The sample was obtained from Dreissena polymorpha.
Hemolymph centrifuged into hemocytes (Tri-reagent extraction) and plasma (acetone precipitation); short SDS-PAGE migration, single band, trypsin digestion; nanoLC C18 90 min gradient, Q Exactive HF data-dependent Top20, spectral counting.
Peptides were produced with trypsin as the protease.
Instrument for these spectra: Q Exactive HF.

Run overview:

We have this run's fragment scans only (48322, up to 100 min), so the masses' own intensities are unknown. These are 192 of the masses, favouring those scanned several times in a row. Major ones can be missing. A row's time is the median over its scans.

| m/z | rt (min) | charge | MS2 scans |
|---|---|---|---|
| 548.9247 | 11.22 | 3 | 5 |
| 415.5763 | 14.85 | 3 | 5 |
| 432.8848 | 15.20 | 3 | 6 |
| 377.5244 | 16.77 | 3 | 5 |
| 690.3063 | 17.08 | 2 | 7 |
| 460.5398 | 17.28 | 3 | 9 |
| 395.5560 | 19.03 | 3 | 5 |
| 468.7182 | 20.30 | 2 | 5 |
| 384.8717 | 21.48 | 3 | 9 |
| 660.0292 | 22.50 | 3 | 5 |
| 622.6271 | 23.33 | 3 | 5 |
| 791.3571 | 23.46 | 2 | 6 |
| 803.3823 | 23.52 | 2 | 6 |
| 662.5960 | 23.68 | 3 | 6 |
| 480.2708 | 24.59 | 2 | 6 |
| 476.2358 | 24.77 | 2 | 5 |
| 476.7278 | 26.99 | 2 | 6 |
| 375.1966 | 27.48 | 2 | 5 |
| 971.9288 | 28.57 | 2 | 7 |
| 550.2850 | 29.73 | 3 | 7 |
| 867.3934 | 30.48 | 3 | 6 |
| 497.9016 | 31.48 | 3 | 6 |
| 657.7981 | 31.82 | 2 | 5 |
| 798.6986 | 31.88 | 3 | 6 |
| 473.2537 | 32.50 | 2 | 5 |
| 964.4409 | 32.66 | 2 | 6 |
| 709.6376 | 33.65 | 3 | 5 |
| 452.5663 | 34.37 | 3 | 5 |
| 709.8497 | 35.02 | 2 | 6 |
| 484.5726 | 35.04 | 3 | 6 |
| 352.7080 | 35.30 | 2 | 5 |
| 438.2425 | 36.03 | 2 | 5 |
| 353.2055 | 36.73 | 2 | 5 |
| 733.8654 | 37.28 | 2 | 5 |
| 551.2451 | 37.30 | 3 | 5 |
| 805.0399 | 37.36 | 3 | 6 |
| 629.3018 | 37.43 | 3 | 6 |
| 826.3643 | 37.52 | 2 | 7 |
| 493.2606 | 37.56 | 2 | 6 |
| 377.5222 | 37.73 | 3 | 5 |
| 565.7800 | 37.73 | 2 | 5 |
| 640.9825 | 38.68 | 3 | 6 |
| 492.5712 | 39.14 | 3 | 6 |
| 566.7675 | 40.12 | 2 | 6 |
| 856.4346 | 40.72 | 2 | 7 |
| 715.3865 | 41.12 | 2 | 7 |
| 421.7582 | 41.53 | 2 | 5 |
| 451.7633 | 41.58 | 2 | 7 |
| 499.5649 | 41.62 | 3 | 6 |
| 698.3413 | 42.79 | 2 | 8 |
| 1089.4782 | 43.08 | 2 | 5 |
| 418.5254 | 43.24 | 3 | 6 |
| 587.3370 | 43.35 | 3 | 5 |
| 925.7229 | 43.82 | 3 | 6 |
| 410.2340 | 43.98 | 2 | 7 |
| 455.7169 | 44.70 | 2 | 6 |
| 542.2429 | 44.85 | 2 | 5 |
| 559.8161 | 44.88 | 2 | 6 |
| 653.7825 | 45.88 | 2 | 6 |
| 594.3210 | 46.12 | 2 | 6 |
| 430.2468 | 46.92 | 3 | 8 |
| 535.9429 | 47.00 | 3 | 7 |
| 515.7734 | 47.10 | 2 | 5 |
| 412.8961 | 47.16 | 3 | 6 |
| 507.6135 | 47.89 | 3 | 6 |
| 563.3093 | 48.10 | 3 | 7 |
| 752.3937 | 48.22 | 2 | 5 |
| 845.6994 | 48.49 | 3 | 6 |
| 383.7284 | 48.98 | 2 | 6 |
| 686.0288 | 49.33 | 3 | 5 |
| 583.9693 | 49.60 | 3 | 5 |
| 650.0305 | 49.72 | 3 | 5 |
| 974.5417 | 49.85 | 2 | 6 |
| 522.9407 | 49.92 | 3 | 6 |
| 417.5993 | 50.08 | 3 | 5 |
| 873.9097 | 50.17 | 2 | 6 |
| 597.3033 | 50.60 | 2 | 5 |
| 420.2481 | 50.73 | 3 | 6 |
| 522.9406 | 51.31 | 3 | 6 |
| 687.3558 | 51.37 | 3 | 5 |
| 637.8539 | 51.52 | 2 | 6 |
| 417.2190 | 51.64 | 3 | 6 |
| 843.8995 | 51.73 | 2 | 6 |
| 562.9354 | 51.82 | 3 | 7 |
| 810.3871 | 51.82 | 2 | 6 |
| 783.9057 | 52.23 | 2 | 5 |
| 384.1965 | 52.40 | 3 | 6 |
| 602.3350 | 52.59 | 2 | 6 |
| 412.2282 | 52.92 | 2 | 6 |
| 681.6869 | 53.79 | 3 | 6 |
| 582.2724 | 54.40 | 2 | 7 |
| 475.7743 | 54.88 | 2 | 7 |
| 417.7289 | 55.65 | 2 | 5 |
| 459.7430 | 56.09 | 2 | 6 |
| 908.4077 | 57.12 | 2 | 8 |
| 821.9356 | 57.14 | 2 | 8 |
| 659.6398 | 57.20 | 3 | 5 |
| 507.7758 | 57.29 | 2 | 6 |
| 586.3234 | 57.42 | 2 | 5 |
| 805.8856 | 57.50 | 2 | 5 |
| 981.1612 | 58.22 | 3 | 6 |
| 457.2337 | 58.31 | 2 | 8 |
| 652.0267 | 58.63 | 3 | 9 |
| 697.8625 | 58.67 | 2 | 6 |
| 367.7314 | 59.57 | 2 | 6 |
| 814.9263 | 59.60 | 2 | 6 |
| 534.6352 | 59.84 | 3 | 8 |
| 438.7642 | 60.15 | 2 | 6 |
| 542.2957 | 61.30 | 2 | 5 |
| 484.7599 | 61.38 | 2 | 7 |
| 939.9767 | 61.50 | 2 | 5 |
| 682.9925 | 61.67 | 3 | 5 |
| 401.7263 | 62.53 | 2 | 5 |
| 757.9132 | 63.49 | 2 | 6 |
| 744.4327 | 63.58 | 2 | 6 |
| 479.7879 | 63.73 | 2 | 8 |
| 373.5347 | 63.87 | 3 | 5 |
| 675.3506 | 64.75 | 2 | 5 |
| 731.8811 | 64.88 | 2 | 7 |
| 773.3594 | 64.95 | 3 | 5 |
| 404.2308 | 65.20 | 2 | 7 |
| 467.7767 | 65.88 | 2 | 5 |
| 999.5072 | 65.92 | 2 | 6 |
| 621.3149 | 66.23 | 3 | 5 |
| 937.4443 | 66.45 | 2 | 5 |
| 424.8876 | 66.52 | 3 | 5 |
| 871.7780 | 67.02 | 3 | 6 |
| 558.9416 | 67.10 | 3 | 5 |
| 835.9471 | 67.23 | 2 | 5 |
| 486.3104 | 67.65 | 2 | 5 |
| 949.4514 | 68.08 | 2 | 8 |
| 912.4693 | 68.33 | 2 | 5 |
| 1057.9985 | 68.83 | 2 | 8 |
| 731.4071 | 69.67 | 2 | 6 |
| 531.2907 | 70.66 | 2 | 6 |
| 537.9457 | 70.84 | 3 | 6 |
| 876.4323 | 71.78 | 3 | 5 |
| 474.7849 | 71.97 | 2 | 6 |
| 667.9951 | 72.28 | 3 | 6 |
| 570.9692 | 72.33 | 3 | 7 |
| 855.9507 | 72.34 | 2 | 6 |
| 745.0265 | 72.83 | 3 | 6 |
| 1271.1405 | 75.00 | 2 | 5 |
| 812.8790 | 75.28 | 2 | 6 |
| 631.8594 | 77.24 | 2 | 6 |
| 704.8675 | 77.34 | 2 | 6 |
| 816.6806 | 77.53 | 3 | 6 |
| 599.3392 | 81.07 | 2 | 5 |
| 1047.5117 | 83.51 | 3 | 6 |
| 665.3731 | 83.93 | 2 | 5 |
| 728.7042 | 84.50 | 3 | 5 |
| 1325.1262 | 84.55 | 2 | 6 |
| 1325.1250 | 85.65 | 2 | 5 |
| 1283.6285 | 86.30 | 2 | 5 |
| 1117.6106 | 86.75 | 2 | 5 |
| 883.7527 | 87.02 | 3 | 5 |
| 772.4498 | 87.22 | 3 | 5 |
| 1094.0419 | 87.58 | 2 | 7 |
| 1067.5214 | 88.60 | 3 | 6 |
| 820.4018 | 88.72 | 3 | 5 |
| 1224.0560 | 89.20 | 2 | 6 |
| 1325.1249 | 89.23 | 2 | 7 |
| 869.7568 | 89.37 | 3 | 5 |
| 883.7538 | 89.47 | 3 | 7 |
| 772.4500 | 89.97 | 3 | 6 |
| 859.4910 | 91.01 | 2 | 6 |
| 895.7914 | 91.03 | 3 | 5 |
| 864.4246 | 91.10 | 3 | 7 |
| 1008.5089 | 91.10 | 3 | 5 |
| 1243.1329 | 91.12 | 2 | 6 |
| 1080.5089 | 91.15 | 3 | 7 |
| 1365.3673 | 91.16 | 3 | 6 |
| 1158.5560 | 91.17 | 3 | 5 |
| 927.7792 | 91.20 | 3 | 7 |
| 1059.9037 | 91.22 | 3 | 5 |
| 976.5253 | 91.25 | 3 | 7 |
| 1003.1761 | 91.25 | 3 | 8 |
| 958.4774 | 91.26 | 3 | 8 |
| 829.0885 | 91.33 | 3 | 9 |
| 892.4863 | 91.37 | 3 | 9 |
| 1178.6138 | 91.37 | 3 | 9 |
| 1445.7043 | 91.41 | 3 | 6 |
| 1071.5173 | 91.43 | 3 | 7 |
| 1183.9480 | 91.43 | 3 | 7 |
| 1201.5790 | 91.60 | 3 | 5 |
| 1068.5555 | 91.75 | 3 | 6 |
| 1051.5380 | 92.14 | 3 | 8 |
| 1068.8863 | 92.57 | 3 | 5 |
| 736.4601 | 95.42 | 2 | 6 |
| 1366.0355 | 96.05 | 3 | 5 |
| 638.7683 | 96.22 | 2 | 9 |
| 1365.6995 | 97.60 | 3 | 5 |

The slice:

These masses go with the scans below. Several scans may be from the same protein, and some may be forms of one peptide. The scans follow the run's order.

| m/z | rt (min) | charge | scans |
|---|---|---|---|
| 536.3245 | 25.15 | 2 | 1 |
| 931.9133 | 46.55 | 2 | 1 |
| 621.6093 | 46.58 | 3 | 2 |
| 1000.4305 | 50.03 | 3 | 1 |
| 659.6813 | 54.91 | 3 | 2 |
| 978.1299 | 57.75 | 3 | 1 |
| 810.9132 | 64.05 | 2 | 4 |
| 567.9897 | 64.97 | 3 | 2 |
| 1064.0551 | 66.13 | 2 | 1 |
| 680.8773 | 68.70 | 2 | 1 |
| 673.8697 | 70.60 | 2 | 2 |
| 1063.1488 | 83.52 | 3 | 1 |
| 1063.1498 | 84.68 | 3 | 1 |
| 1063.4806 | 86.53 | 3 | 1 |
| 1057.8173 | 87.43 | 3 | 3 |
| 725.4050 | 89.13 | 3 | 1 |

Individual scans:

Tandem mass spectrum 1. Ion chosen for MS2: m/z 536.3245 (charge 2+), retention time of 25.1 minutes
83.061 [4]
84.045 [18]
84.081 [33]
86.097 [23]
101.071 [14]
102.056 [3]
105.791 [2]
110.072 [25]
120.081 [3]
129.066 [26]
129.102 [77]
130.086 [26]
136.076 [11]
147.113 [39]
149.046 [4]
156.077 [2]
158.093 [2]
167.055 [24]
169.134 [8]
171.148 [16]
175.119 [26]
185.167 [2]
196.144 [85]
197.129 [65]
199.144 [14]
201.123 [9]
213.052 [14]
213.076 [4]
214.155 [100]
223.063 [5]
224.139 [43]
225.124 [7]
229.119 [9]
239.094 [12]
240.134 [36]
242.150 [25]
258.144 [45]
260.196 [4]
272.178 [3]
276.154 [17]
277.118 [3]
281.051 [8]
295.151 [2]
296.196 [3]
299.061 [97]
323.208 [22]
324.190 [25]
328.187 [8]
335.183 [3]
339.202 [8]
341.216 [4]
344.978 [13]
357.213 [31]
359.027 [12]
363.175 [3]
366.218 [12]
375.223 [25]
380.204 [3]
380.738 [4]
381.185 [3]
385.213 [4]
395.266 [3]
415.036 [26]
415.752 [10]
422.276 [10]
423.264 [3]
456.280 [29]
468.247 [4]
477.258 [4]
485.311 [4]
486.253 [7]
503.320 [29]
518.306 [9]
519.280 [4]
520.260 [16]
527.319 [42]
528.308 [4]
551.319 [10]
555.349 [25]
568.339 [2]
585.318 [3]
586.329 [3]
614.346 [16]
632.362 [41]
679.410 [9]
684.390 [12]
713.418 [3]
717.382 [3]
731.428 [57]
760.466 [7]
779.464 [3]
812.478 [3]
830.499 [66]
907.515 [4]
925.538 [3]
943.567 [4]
Matched peaks: 84.05 [Imm-E-H2O], 84.08 [Imm-K-NH3], 86.10 [Imm-L/I], 101.07 [a1+], 102.06 [Imm-E], 129.10 [y1-H2O+], 130.09 [y1-NH3+], 147.11 [y1+], 171.15 [int(VV-CO)], 199.14 [int(VV)], 201.12 [int(VE-CO)], 214.16 [a2+], 224.14 [b2-H2O+], 225.12 [b2-NH3+], 229.12 [int(VE)], 242.15 [b2+], 258.14 [y2-H2O+], 276.15 [y2+], 323.21 [b3-H2O+], 324.19 [b3-NH3+], 328.19 [int(VVE)], 341.22 [b3+], 357.21 [y3-H2O+], 366.22 [y6++], 375.22 [y3+], 415.75 [y7++], 422.28 [b4-H2O+], 423.26 [b4-NH3+], 456.28 [int(VVEK)], 485.31 [y4-H2O+], 486.25 [int(EKVE)], 503.32 [y4+], 527.32 [precursor-H2O++], 551.32 [b5-H2O+], 614.35 [y5-H2O+], 632.36 [y5+], 679.41 [b6-H2O+], 713.42 [y6-H2O+], 731.43 [y6+], 779.46 [b7-NH3+], 830.50 [y7+], 907.52 [b8-H2O+], 925.54 [b8+]
Rank 1: QIVVEKVEK (0.99)

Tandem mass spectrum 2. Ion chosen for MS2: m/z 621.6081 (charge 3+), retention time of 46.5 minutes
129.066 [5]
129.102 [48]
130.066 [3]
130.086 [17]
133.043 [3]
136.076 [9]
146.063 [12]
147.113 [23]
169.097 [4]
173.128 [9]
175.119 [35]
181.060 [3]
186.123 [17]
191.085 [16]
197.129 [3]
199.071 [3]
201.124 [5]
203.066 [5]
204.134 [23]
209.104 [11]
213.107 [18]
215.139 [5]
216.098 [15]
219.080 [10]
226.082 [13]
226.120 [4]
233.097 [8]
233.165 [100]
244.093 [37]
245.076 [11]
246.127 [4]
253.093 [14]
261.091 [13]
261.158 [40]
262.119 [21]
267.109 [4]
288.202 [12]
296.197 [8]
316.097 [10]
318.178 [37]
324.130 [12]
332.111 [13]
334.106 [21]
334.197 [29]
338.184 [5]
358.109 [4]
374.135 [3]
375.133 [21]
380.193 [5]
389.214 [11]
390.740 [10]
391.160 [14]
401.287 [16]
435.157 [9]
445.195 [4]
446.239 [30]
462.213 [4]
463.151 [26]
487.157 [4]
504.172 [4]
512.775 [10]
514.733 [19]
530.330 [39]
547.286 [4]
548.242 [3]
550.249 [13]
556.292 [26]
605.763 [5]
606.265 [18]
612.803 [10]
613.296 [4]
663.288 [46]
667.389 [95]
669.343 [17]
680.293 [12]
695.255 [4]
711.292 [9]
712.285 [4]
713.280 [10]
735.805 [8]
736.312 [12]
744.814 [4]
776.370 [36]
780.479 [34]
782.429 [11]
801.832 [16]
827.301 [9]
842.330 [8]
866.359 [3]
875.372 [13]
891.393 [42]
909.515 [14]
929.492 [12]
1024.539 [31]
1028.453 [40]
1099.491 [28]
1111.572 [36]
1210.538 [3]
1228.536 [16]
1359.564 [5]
Matched peaks: 129.10 [y1-H2O+], 130.09 [y1-NH3+], 133.04 [Imm-C(cam)], 147.11 [y1+], 186.12 [y2-H2O+], 204.13 [y2+], 233.17 [a2+], 261.16 [b2+], 318.18 [y4+], 324.13 [int(AHD)], 375.13 [int(NEM)], 389.21 [y5+], 391.16 [int(FNE)], 446.24 [y6+], 504.17 [int(NEME)], 514.73 [y11++], 550.25 [y12++], 605.76 [y13-H2O++], 606.27 [y7+], 663.29 [y8+], 680.29 [y14++], 735.81 [y15-H2O++], 736.31 [y15-H2O++ isotope], 744.81 [y15++], 776.37 [y9+], 801.83 [b15++], 866.36 [y17-H2O++], 875.37 [y17++], 891.39 [y10+], 1028.45 [y11+], 1099.49 [y12+], 1210.54 [y13-H2O+], 1228.54 [y13+], 1359.56 [y14+]
Rank 1: IFNEMEAHDLGC[Carbamidomethyl]GAGGGK (0.99)

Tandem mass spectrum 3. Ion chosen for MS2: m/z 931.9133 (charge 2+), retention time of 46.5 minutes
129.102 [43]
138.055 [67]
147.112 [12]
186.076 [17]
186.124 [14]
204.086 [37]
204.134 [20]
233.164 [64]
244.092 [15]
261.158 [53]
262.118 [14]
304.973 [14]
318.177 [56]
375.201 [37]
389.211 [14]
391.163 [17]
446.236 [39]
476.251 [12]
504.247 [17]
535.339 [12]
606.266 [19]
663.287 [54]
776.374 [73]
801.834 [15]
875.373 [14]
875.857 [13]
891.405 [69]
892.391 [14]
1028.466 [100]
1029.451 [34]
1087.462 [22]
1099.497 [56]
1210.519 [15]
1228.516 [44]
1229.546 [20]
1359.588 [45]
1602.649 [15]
Same neutral mass as scan 2, in a different charge state and at about the same time. The peaks in common include that scan's y8+, y9+, y10+, y11+, y12+, y13+, y14+ and y17++.
Matched peaks: 129.10 [y1-H2O+], 147.11 [y1+], 186.12 [y2-H2O+], 204.13 [y2+], 233.16 [a2+], 244.09 [int(NE)], 261.16 [b2+], 262.12 [int(FN)], 318.18 [y4+], 375.20 [b3+], 389.21 [y5+], 391.16 [int(FNE)], 446.24 [y6+], 476.25 [a4+], 504.25 [b4+], 606.27 [y7+], 663.29 [y8+], 776.37 [y9+], 801.83 [b15++], 875.37 [y17++], 891.41 [y10+], 1028.47 [y11+], 1087.46 [b9+], 1099.50 [y12+], 1210.52 [y13-H2O+], 1228.52 [y13+], 1359.59 [y14+], 1602.65 [b15+]
Rank 1: IFNEMEAHDLGC[Carbamidomethyl]GAGGGK (0.99)

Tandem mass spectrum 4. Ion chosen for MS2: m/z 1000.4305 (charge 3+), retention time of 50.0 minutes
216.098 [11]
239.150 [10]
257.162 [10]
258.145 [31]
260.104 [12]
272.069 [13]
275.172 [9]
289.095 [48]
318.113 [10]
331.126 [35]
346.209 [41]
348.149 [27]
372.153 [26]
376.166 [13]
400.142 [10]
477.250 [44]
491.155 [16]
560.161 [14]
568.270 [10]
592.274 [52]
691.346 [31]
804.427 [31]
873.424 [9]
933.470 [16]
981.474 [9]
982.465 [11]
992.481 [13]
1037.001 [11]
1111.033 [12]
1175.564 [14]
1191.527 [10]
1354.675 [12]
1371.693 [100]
Matched peaks: 216.10 [int(QS)], 257.16 [y2-H2O+], 258.15 [y2-NH3+], 260.10 [int(MQ)], 275.17 [y2+], 289.10 [int(QC[Carbamidomethyl])], 318.11 [int(DMA)], 331.13 [b3+], 346.21 [y3+], 372.15 [int(NQE)], 376.17 [int(C[Carbamidomethyl]SK)], 477.25 [y4+], 491.16 [b4+], 568.27 [int(PVNQE)], 592.27 [y5+], 691.35 [y6+], 804.43 [y7+], 933.47 [y8+], 981.47 [y17++], 1037.00 [y18-NH3++], 1111.03 [y19++], 1175.56 [y10+], 1354.68 [y12-NH3+], 1371.69 [y12+]
Rank 1: SDQC[Carbamidomethyl]QC[Carbamidomethyl]MQSQC[Carbamidomethyl]SKPVNQELVDMAQK (0.99)

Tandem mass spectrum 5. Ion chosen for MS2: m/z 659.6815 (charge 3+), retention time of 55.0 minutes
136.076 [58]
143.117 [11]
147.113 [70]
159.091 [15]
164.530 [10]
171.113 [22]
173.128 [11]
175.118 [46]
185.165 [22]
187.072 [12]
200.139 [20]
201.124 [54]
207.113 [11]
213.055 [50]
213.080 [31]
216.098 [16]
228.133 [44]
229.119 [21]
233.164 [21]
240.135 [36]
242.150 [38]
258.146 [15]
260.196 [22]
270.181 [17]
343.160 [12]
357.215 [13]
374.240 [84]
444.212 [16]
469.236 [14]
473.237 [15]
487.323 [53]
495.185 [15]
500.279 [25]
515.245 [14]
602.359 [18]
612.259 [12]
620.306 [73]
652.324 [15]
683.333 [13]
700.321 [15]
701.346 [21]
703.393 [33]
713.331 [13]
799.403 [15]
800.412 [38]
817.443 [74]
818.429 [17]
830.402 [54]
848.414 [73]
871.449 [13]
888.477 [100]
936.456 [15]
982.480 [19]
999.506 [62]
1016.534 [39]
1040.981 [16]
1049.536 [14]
Matched peaks: 147.11 [y1+], 187.07 [int(EG)], 200.14 [int(IN-CO)], 201.12 [a2+], 216.10 [int(NT)], 228.13 [int(IN)], 229.12 [b2+], 240.14 [int(EK-H2O)], 242.15 [int(IQ)], 258.15 [int(EK)], 260.20 [y2+], 343.16 [int(DIN)], 357.22 [b3+], 374.24 [y3+], 444.21 [int(EKEG)], 469.24 [b4-NH3+], 487.32 [y4+], 602.36 [y5+], 683.33 [b7-H2O+], 701.35 [b7+], 703.39 [y6+], 800.41 [y7-NH3+], 817.44 [y7+], 830.40 [b8-H2O+], 848.41 [b8+], 871.45 [y8-NH3+], 888.48 [y8+], 999.51 [y9-NH3+], 1016.53 [y9+]
Rank 1: VEKEGASFIQANTDINIK (0.99)

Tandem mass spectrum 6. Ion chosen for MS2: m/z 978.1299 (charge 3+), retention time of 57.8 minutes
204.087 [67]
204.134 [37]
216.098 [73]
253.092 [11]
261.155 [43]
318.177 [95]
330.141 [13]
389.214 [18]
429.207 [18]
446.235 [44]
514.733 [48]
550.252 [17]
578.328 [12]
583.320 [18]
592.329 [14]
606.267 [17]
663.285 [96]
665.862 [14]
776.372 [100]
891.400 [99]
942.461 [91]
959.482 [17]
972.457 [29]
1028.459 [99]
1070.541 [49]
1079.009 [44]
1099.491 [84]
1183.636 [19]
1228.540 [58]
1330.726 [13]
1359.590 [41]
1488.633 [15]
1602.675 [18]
Compared with scan 3, this peptide measures about 1069.56 Da heavier. The peaks in common include that scan's y7+, y8+, y9+, y10+, y11+, y12+, y13+ and y14+. Shifted by that mass: that scan's b2+ to 1330.73 (b11+ here).
Matched peaks: 204.13 [y2+], 216.10 [b2+], 253.09 [int(HD)], 261.16 [y3+], 318.18 [y4+], 330.14 [b3+], 389.21 [y5+], 429.21 [b4+], 446.24 [y6+], 514.73 [y11++], 550.25 [y12++], 583.32 [b10-H2O++], 592.33 [b10++], 606.27 [y7+], 663.29 [y8+], 665.86 [b11++], 776.37 [y9+], 891.40 [y10+], 942.46 [b8+], 972.46 [precursor-NH3+++], 1028.46 [y11+], 1079.01 [b18++], 1099.49 [y12+], 1183.64 [b10+], 1228.54 [y13+], 1330.73 [b11+], 1359.59 [y14+], 1488.63 [y15+], 1602.68 [y16+]
Rank 1: NTNVLREDKIFNEMEAHDLGC[Carbamidomethyl]GAGGGK (0.99)

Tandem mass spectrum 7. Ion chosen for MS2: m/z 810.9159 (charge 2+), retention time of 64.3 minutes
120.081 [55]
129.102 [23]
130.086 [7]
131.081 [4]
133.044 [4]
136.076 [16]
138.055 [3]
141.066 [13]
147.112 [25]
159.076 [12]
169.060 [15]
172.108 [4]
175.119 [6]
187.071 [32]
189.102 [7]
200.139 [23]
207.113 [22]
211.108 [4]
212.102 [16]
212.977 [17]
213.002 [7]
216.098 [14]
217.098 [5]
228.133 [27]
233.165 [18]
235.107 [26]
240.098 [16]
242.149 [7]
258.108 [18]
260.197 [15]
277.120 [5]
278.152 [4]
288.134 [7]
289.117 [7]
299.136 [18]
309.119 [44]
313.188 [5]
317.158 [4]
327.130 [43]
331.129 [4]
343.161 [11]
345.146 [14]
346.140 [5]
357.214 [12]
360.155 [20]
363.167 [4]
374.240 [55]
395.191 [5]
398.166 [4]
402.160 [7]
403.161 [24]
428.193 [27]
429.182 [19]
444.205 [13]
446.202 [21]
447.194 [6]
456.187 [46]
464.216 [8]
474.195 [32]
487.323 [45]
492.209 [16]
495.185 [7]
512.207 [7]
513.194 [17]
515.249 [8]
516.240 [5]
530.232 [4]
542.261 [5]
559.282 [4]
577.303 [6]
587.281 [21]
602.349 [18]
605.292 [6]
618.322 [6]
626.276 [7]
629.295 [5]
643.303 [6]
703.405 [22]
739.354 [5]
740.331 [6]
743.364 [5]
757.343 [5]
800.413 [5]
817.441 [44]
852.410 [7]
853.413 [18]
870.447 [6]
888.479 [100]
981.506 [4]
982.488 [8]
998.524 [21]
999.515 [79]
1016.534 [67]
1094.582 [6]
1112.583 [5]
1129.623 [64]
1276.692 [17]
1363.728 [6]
Against scan 5, the neutral mass is about 356.21 Da lighter. Recurring here: scan 5's y2+, y3+, y4+, y5+, y6+, y7+, y8+ and y9+. Shifted by that mass: scan 5's b8+ to 492.21 (b5+ here).
Matched peaks: 120.08 [Imm-F], 129.10 [y1-H2O+], 130.09 [y1-NH3+], 147.11 [y1+], 159.08 [a2+], 169.06 [b2-H2O+], 187.07 [b2+], 200.14 [int(IN-CO)], 207.11 [int(SF-CO)], 216.10 [int(NT)], 217.10 [int(SF-H2O)], 228.13 [int(IN)], 235.11 [int(SF)], 240.10 [b3-H2O+], 242.15 [int(IQ)], 258.11 [b3+], 260.20 [y2+], 313.19 [int(IQA)], 327.13 [b4-H2O+], 343.16 [int(DIN)], 357.21 [y3-NH3+], 363.17 [int(GASF)], 374.24 [y3+], 402.16 [int(ANTD)], 464.22 [a5+], 474.20 [b5-H2O+], 487.32 [y4+], 492.21 [b5+], 587.28 [b6-H2O+], 602.35 [y5+], 605.29 [b6+], 703.41 [y6+], 800.41 [y7-NH3+], 817.44 [y7+], 888.48 [y8+], 998.52 [y9-H2O+], 999.52 [y9-NH3+], 1016.53 [y9+], 1129.62 [y10+], 1276.69 [y11+], 1363.73 [y12+]
Rank 1: EGASFIQANTDINIK (0.99)

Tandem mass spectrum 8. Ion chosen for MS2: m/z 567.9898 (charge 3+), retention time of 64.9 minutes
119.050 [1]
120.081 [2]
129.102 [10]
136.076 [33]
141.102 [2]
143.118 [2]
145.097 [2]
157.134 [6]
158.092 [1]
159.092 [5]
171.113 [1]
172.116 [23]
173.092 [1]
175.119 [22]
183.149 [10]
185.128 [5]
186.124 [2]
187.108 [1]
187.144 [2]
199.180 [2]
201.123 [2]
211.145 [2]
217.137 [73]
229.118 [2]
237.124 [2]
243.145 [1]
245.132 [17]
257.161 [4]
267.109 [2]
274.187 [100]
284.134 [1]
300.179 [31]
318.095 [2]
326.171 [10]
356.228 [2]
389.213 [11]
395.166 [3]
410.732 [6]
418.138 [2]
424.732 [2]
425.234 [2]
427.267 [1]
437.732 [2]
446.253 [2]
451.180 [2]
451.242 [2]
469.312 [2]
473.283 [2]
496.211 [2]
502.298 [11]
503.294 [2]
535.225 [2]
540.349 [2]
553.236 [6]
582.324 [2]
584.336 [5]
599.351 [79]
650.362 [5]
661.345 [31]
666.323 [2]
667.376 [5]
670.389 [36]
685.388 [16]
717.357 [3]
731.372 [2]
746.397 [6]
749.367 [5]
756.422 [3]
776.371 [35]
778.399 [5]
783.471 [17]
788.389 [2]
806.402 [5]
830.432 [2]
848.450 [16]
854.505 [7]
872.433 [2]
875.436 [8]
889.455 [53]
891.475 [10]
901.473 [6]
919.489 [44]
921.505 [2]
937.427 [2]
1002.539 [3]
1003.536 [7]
Matched peaks: 136.08 [Imm-Y], 143.12 [a2+], 157.13 [int(AI-CO)], 158.09 [y1-NH3+], 171.11 [b2+], 175.12 [y1+], 183.15 [int(PI-CO)], 185.13 [int(AI)], 186.12 [int(GK)], 201.12 [int(LD-CO)], 211.15 [int(PI)], 229.12 [int(LD)], 243.15 [int(GGK)], 257.16 [y2-NH3+], 274.19 [y2+], 300.18 [y5++], 326.17 [int(PID)], 356.23 [b4+], 389.21 [y3+], 424.73 [b8++], 451.18 [int(DTYA)], 451.24 [b9-H2O++], 469.31 [b5+], 502.30 [y4+], 582.32 [y5-NH3+], 584.34 [b6+], 599.35 [y5+], 667.38 [b7-H2O+], 670.39 [y6+], 685.39 [b7+], 783.47 [y7+], 830.43 [b8-H2O+], 848.45 [b8+], 854.51 [y8+], 901.47 [b9-H2O+], 919.49 [b9+]
Rank 1: LGGKLDTYAIAPIDVR (0.99)
Likely co-fragmented peptide: MIIDGMNIAR/2 at m/z 567.29, with 245.13 [b2+], 473.28 [y4+], 661.35 [y6+], 776.37 [y7+], 889.46 [y8+], 1002.54 [y9+]

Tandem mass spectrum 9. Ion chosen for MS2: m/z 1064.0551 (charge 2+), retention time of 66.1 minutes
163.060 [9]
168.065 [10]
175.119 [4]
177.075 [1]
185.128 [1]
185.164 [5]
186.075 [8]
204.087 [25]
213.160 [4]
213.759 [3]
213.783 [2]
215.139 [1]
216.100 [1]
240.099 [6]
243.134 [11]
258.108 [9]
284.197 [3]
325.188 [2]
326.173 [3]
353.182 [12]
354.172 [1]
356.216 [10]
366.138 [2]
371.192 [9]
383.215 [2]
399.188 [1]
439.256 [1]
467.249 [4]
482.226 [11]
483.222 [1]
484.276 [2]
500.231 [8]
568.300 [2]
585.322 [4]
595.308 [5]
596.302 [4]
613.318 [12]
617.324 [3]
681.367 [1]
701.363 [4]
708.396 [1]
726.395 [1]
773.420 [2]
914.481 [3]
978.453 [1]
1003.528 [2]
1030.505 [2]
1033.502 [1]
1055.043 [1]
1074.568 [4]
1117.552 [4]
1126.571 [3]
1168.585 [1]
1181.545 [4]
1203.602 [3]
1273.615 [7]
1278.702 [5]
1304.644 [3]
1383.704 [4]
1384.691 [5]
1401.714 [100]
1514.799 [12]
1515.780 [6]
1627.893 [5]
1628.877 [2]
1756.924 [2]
Matched peaks: 215.14 [int(LE-CO)], 240.10 [b2-H2O+], 243.13 [int(LE)], 258.11 [b2+], 353.18 [b3-H2O+], 354.17 [b3-NH3+], 356.22 [int(LEL)], 371.19 [b3+], 399.19 [int(PTEA)], 482.23 [b4-H2O+], 484.28 [int(QLEL)], 500.23 [b4+], 585.32 [a5+], 595.31 [b5-H2O+], 596.30 [b5-NH3+], 613.32 [b5+], 617.32 [y6+], 701.36 [y13++], 708.40 [b6-H2O+], 726.40 [b6+], 773.42 [y7+], 1003.53 [y9+], 1055.04 [precursor-H2O++], 1074.57 [y10+], 1203.60 [y11+], 1304.64 [y12+], 1383.70 [y13-H2O+], 1384.69 [y13-NH3+], 1401.71 [y13+], 1514.80 [y14+], 1627.89 [y15+], 1756.92 [y16+]
Rank 1: EQLELIPTEAMVRPGQTSK (0.99)

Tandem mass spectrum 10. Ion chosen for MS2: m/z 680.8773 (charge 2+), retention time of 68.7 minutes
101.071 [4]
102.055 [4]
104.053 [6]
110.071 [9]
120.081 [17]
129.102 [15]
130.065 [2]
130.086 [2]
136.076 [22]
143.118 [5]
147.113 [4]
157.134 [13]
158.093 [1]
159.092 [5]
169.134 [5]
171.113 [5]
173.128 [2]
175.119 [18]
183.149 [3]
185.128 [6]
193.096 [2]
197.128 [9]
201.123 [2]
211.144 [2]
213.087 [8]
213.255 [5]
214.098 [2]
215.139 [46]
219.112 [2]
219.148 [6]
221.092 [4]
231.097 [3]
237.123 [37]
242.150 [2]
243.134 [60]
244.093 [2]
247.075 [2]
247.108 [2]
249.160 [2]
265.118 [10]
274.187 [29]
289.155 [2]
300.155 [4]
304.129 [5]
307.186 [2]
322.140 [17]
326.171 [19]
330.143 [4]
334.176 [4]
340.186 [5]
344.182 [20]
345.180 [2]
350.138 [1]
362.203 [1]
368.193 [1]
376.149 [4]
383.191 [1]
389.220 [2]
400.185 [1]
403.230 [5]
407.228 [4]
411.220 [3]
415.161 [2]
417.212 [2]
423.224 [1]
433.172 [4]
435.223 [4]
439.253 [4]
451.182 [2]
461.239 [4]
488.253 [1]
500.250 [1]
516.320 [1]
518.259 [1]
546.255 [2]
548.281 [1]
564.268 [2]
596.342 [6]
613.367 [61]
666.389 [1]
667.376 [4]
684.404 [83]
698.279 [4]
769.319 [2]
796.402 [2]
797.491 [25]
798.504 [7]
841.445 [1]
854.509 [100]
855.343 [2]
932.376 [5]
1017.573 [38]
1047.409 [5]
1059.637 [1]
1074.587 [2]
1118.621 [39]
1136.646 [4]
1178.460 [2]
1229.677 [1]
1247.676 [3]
Matched peaks: no ion series assigned
Rank 1: unassigned

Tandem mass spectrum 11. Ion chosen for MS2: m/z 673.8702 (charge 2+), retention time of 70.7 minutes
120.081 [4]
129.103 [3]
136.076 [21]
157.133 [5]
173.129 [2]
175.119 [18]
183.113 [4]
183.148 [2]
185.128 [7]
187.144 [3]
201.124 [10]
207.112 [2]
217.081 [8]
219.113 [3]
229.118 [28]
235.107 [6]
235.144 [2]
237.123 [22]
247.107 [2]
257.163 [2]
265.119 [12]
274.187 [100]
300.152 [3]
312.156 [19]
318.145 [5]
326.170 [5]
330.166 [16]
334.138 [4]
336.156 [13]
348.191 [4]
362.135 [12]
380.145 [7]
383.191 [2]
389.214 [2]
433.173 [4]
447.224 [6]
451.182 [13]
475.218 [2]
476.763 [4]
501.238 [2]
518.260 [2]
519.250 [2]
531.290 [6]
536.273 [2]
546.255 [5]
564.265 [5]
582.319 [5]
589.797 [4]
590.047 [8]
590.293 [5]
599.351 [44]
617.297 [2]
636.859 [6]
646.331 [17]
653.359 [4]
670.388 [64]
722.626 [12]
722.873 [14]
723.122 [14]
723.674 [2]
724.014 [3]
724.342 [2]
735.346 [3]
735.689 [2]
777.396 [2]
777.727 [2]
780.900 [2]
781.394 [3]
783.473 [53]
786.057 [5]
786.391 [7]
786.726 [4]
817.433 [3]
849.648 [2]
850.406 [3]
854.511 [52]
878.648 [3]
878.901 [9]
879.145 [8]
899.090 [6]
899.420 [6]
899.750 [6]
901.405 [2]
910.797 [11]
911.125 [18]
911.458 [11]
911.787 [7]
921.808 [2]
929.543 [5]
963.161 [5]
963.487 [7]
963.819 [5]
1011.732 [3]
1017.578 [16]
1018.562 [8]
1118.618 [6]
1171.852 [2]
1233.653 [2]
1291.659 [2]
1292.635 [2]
Against scan 8, this peptide measures about 355.22 Da lighter. Shared peaks include that scan's y1+, y2+, y3+, y5+, y6+, y7+ and y8+. Shifted by that mass: scan 8's b6+ to 229.12 (b2+ here), b7+ to 330.17 (b3+ here), b9+ to 564.27 (b5+ here).
Matched peaks: 136.08 [Imm-Y], 157.13 [int(AI-CO)], 175.12 [y1+], 185.13 [int(AI)], 201.12 [a2+], 207.11 [int(YA-CO)], 217.08 [int(DT)], 229.12 [b2+], 235.11 [int(YA)], 237.12 [int(TY-CO)], 247.11 [int(TY-H2O)], 257.16 [y2-NH3+], 265.12 [int(TY)], 274.19 [y2+], 312.16 [b3-H2O+], 318.15 [int(TYA-H2O)], 326.17 [int(PID)], 330.17 [b3+], 336.16 [int(TYA)], 348.19 [int(YAI)], 362.14 [int(DTY-H2O)], 380.15 [int(DTY)], 389.21 [y3+], 451.18 [int(DTYA)], 475.22 [b4-H2O+], 536.27 [a5+], 546.26 [b5-H2O+], 564.27 [b5+], 582.32 [y5-NH3+], 599.35 [y5+], 653.36 [y6-NH3+], 670.39 [y6+], 783.47 [y7+], 854.51 [y8+], 1017.58 [y9+], 1118.62 [y10+], 1233.65 [y11+]
Rank 1: LDTYAIAPIDVR (0.99)

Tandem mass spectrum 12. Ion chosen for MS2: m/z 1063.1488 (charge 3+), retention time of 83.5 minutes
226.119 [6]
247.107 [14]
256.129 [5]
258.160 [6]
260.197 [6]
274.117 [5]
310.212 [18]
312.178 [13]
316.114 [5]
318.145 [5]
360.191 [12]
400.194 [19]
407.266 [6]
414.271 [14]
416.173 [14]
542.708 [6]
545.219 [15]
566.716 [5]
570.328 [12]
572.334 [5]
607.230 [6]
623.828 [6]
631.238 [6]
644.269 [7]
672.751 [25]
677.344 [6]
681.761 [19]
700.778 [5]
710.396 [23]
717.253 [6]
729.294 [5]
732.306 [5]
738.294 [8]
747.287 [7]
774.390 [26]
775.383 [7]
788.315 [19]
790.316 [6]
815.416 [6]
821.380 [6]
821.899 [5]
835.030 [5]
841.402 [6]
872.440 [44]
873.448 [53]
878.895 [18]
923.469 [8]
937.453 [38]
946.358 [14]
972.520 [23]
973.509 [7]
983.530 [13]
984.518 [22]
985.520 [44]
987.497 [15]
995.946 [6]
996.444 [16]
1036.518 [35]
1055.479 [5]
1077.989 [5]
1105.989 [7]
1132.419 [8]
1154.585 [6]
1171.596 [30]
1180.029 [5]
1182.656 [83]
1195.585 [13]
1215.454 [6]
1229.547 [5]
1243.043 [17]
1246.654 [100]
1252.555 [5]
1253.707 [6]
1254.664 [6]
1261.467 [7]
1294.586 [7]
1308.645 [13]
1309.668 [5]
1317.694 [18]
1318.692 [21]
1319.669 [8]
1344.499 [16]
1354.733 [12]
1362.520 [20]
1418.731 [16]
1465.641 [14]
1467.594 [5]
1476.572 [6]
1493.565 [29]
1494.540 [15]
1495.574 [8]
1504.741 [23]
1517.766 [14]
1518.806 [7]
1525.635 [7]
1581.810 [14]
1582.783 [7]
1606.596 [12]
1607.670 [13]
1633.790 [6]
Matched peaks: 260.20 [y2+], 310.21 [int(PIV)], 407.27 [y3+], 570.33 [y4+], 623.83 [y10++], 729.29 [b6-H2O+], 774.39 [y6+], 873.45 [y7-CH4SO+], 937.45 [y7+], 946.36 [b8-H2O+], 972.52 [y8-CH4SO+], 1036.52 [y8+], 1132.42 [b10-H2O+], 1182.66 [y10-CH4SO+], 1246.65 [y10+], 1261.47 [b11+], 1317.69 [y11+], 1318.69 [y11+ isotope], 1344.50 [b12-H2O+], 1362.52 [b12+], 1418.73 [y12+], 1493.57 [b13+], 1581.81 [y13+]
Rank 1: MFNEPQGC[Carbamidomethyl]GEQ[Ammonia-loss]TMIYTAPIVYGM[Oxidation]YFLK (0.50) or MFN[Ammonia-loss]EPQGC[Carbamidomethyl]GEQTMIYTAPIVYGM[Oxidation]YFLK (0.20)
Localization is not certain.

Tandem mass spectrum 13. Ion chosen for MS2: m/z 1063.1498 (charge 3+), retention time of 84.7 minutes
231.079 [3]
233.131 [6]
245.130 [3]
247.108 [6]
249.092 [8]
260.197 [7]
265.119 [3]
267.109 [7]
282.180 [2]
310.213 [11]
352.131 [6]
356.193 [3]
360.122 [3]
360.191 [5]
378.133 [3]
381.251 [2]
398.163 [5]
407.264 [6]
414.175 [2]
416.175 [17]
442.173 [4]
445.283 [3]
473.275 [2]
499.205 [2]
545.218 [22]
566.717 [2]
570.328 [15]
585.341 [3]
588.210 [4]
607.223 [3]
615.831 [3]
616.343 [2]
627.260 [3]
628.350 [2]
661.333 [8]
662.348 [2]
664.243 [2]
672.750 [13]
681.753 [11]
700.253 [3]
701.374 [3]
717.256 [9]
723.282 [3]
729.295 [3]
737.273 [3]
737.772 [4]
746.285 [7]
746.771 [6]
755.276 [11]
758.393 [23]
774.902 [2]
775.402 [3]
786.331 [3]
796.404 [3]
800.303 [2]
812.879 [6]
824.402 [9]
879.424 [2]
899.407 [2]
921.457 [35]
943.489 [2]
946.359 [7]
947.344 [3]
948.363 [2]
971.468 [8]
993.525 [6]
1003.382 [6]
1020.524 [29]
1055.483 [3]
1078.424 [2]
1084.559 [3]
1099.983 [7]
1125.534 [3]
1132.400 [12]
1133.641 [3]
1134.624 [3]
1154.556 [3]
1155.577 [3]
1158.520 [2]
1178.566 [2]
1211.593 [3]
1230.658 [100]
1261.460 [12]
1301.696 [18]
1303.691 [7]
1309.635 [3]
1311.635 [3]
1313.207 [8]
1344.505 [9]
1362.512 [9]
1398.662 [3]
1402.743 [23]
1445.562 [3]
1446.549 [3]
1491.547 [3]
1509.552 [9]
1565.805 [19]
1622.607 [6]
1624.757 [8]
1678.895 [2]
Matched peaks: 231.08 [int(TM[Oxidation]-H2O)], 247.11 [int(YT-H2O)], 249.09 [int(TM[Oxidation])], 260.20 [y2+], 265.12 [int(YT)], 282.18 [int(API)], 310.21 [int(PIV)], 352.13 [int(YGM)], 360.12 [int(Q[Ammonia-loss]TM[Oxidation])], 381.25 [int(APIV)], 407.26 [y3+], 473.28 [int(PIVY)], 499.21 [int(GMYF)], 570.33 [y4+], 615.83 [y10++], 661.33 [int(PIVYGM)], 701.37 [y5+], 729.30 [b6-H2O+], 758.39 [y6+], 774.90 [y13-NH3++], 775.40 [y13-NH3++ isotope], 786.33 [b7-H2O+], 921.46 [y7+], 946.36 [b8-H2O+], 947.34 [b8-NH3+], 1003.38 [b9-H2O+], 1020.52 [y8+], 1230.66 [y10+], 1261.46 [b11+], 1301.70 [y11+], 1344.51 [b12-H2O+], 1362.51 [b12+], 1402.74 [y12+], 1491.55 [b13-H2O+], 1509.55 [b13+], 1565.81 [y13+], 1678.90 [y14+]
Rank 1: MFNEPQGC[Carbamidomethyl]GEQ[Ammonia-loss]TM[Oxidation]IYTAPIVYGMYFLK (0.40) or MFN[Ammonia-loss]EPQGC[Carbamidomethyl]GEQTM[Oxidation]IYTAPIVYGMYFLK (0.20) or MFNEPQ[Ammonia-loss]GC[Carbamidomethyl]GEQTM[Oxidation]IYTAPIVYGMYFLK (0.05)
Localization is not certain.

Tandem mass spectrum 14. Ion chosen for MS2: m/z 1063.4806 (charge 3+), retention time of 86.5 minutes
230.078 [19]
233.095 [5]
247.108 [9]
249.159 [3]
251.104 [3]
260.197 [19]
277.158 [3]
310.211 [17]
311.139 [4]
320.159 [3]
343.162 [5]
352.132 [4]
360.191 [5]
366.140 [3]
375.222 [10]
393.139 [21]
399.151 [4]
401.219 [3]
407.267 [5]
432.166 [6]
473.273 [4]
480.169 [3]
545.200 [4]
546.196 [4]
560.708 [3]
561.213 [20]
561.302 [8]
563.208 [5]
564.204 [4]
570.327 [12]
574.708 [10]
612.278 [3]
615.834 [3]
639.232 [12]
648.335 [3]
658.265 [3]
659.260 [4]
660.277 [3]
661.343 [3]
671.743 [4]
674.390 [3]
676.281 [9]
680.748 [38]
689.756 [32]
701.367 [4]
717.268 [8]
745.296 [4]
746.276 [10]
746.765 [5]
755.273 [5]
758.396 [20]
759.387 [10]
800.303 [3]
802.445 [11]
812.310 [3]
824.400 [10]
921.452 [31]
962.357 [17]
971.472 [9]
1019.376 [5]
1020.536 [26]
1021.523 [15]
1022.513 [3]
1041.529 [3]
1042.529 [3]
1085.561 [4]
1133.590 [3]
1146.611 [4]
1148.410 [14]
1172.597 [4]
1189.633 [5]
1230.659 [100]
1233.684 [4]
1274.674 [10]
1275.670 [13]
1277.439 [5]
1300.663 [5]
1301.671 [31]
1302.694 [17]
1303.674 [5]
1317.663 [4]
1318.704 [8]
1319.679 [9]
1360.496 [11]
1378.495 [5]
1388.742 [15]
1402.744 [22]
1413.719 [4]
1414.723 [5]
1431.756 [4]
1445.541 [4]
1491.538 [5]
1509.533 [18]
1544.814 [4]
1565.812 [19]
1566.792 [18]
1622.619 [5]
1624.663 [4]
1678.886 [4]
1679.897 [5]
Matched peaks: 260.20 [y2+], 277.16 [y4-NH3++], 310.21 [int(PIV)], 320.16 [int(VYG)], 352.13 [int(YGM)], 407.27 [y3+], 473.27 [int(PIVY)], 570.33 [y4+], 615.83 [y10++], 701.37 [y5+], 758.40 [y6+], 921.45 [y7+], 1020.54 [y8+], 1133.59 [y9+], 1230.66 [y10+], 1402.74 [y12+], 1565.81 [y13+], 1678.89 [y14+], 1679.90 [y14+ isotope]
Rank 1: MFNEPQGC[Carbamidomethyl]GEQTMIYTAPIVYGMYFLK (0.90)

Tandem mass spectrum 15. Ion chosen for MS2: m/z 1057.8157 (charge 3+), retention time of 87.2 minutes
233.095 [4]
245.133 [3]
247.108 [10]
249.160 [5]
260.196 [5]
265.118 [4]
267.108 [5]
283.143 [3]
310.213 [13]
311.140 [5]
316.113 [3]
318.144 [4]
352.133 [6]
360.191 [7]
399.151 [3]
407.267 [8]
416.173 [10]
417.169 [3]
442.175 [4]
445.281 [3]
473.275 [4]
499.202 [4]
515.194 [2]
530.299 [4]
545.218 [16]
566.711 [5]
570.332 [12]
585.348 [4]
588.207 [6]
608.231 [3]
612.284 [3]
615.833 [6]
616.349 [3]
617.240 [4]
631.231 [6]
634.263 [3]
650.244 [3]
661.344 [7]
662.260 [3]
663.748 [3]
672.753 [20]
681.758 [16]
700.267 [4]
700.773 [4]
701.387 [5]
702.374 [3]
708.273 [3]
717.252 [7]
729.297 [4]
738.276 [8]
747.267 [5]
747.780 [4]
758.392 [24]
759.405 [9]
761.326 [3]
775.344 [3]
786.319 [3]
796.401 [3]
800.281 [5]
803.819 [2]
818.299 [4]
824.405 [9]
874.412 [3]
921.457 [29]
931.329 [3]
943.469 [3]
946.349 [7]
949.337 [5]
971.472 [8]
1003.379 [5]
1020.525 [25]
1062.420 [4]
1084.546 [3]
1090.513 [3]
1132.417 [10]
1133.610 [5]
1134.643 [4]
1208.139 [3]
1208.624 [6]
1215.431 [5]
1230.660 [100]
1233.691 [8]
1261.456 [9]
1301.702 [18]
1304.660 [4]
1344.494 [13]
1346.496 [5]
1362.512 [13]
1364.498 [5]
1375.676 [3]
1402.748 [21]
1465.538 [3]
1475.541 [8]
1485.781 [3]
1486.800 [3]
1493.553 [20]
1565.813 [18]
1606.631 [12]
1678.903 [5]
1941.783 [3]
Against scan 14, this peptide measures about 16.99 Da lighter. Recurring here: scan 14's y7+, y8+, y9+, y10+, y10++, y12+, y13+ and y14+.
Matched peaks: 233.10 [int(TM)], 245.13 [int(MI)], 247.11 [int(YT-H2O)], 260.20 [y2+], 265.12 [int(YT)], 283.14 [int(PQG)], 310.21 [int(PIV)], 311.14 [int(YF)], 352.13 [int(YGM)], 399.15 [int(GEQ[Ammonia-loss]T)], 407.27 [y3+], 473.28 [int(PIVY)], 499.20 [int(GMYF)], 515.19 [int(YGMY)], 530.30 [int(PIVYG)], 570.33 [y4+], 615.83 [y10++], 661.34 [int(PIVYGM)], 729.30 [b6-H2O+], 758.39 [y6+], 786.32 [b7-H2O+], 921.46 [y7+], 946.35 [b8-H2O+], 1003.38 [b9-H2O+], 1020.53 [y8+], 1132.42 [b10-H2O+], 1133.61 [y9+], 1230.66 [y10+], 1261.46 [b11+], 1301.70 [y11+], 1344.49 [b12-H2O+], 1362.51 [b12+], 1402.75 [y12+], 1475.54 [b13-H2O+], 1493.55 [b13+], 1565.81 [y13+], 1606.63 [b14+], 1678.90 [y14+], 1941.78 [b17+]
Rank 1: MFNEPQGC[Carbamidomethyl]GEQ[Ammonia-loss]TMIYTAPIVYGMYFLK (0.60) or MFN[Ammonia-loss]EPQGC[Carbamidomethyl]GEQTMIYTAPIVYGMYFLK (0.10)
Localization is not certain.

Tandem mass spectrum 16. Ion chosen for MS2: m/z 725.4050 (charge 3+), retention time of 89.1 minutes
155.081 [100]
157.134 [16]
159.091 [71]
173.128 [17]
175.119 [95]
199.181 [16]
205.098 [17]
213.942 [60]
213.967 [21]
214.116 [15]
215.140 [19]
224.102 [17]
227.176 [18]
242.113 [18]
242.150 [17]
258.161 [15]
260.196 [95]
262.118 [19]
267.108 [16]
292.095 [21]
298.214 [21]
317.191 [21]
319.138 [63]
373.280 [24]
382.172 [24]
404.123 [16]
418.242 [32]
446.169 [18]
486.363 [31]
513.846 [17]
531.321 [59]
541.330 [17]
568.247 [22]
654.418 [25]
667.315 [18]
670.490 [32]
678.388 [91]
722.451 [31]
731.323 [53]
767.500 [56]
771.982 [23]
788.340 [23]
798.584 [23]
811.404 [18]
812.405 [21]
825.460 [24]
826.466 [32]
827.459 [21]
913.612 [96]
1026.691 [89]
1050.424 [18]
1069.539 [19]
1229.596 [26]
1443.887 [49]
Matched peaks: 155.08 [b2+], 159.09 [Imm-W], 199.18 [int(LL-CO)], 205.10 [int(GF)], 214.12 [a3+], 224.10 [b3-H2O+], 227.18 [int(LL)], 242.11 [b3+], 260.20 [y2+], 262.12 [int(FN)], 292.10 [int(SGM[Oxidation])], 298.21 [int(ALL)], 319.14 [int(GFN)], 373.28 [y3+], 382.17 [b5-CH4SO+], 446.17 [b5+], 486.36 [y4+], 513.85 [y9++], 568.25 [b6-CH4SO+], 667.32 [b7-CH4SO+], 670.49 [y6+], 722.45 [y13++], 731.32 [b7+], 771.98 [y14++], 788.34 [b8+], 798.58 [y7+], 913.61 [y8+], 1026.69 [y9+], 1443.89 [y13+]
Rank 1: GPSGM[Oxidation]WVGFNVIDKALLLLK (0.99)

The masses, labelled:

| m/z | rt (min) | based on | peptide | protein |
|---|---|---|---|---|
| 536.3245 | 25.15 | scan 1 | QIVVEKVEK | NTR domain-containing protein (A0A9D4DN93) |
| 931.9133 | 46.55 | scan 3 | IFNEMEAHDLGC[Carbamidomethyl]GAGGGK | NTR domain-containing protein (A0A9D4DN93) |
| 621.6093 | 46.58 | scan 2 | IFNEMEAHDLGC[Carbamidomethyl]GAGGGK | NTR domain-containing protein (A0A9D4DN93) |
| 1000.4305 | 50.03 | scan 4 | SDQC[Carbamidomethyl]QC[Carbamidomethyl]MQSQC[Carbamidomethyl]SKPVNQELVDMAQK | a variant or close relative of NTR domain-containing protein (A0A9D4DN93) |
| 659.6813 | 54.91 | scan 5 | VEKEGASFIQANTDINIK | NTR domain-containing protein (A0A9D4DN93) |
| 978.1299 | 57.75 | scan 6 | NTNVLREDKIFNEMEAHDLGC[Carbamidomethyl]GAGGGK | NTR domain-containing protein (A0A9D4DN93) |
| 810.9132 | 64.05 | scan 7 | EGASFIQANTDINIK | NTR domain-containing protein (A0A9D4DN93) |
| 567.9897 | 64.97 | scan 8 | LGGKLDTYAIAPIDVR | a variant or close relative of NTR domain-containing protein (A0A9D4DN93) |
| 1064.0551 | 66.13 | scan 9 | EQLELIPTEAMVRPGQTSK | NTR domain-containing protein (A0A9D4DN93) |
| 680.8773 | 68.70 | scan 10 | not assigned | - |
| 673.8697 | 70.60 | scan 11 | LDTYAIAPIDVR | NTR domain-containing protein (A0A9D4DN93) |
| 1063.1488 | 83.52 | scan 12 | MFNEPQGC[Carbamidomethyl]GEQ[Ammonia-loss]TMIYTAPIVYGM[Oxidation]YFLK (only a guess) | a variant or close relative of NTR domain-containing protein (A0A9D4DN93), if the peptide is right |
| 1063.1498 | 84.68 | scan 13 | MFNEPQGC[Carbamidomethyl]GEQ[Ammonia-loss]TM[Oxidation]IYTAPIVYGMYFLK (only a guess) | a variant or close relative of NTR domain-containing protein (A0A9D4DN93), if the peptide is right |
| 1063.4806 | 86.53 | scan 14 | MFNEPQGC[Carbamidomethyl]GEQTMIYTAPIVYGMYFLK | a variant or close relative of NTR domain-containing protein (A0A9D4DN93) |
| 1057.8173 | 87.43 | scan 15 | MFNEPQGC[Carbamidomethyl]GEQ[Ammonia-loss]TMIYTAPIVYGMYFLK (uncertain) | a variant or close relative of NTR domain-containing protein (A0A9D4DN93), if the peptide is right |
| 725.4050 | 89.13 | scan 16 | GPSGM[Oxidation]WVGFNVIDKALLLLK | NTR domain-containing protein (A0A9D4DN93) |

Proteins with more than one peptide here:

- Scans 1, 2, 3, 4, 5, 6, 7, 8, 9, 11, 14 and 16: 11 peptides of NTR domain-containing protein (DPMN_187031, A0A9D4DN93) or of its close relatives. Scans 12, 13 and 15 may belong here too.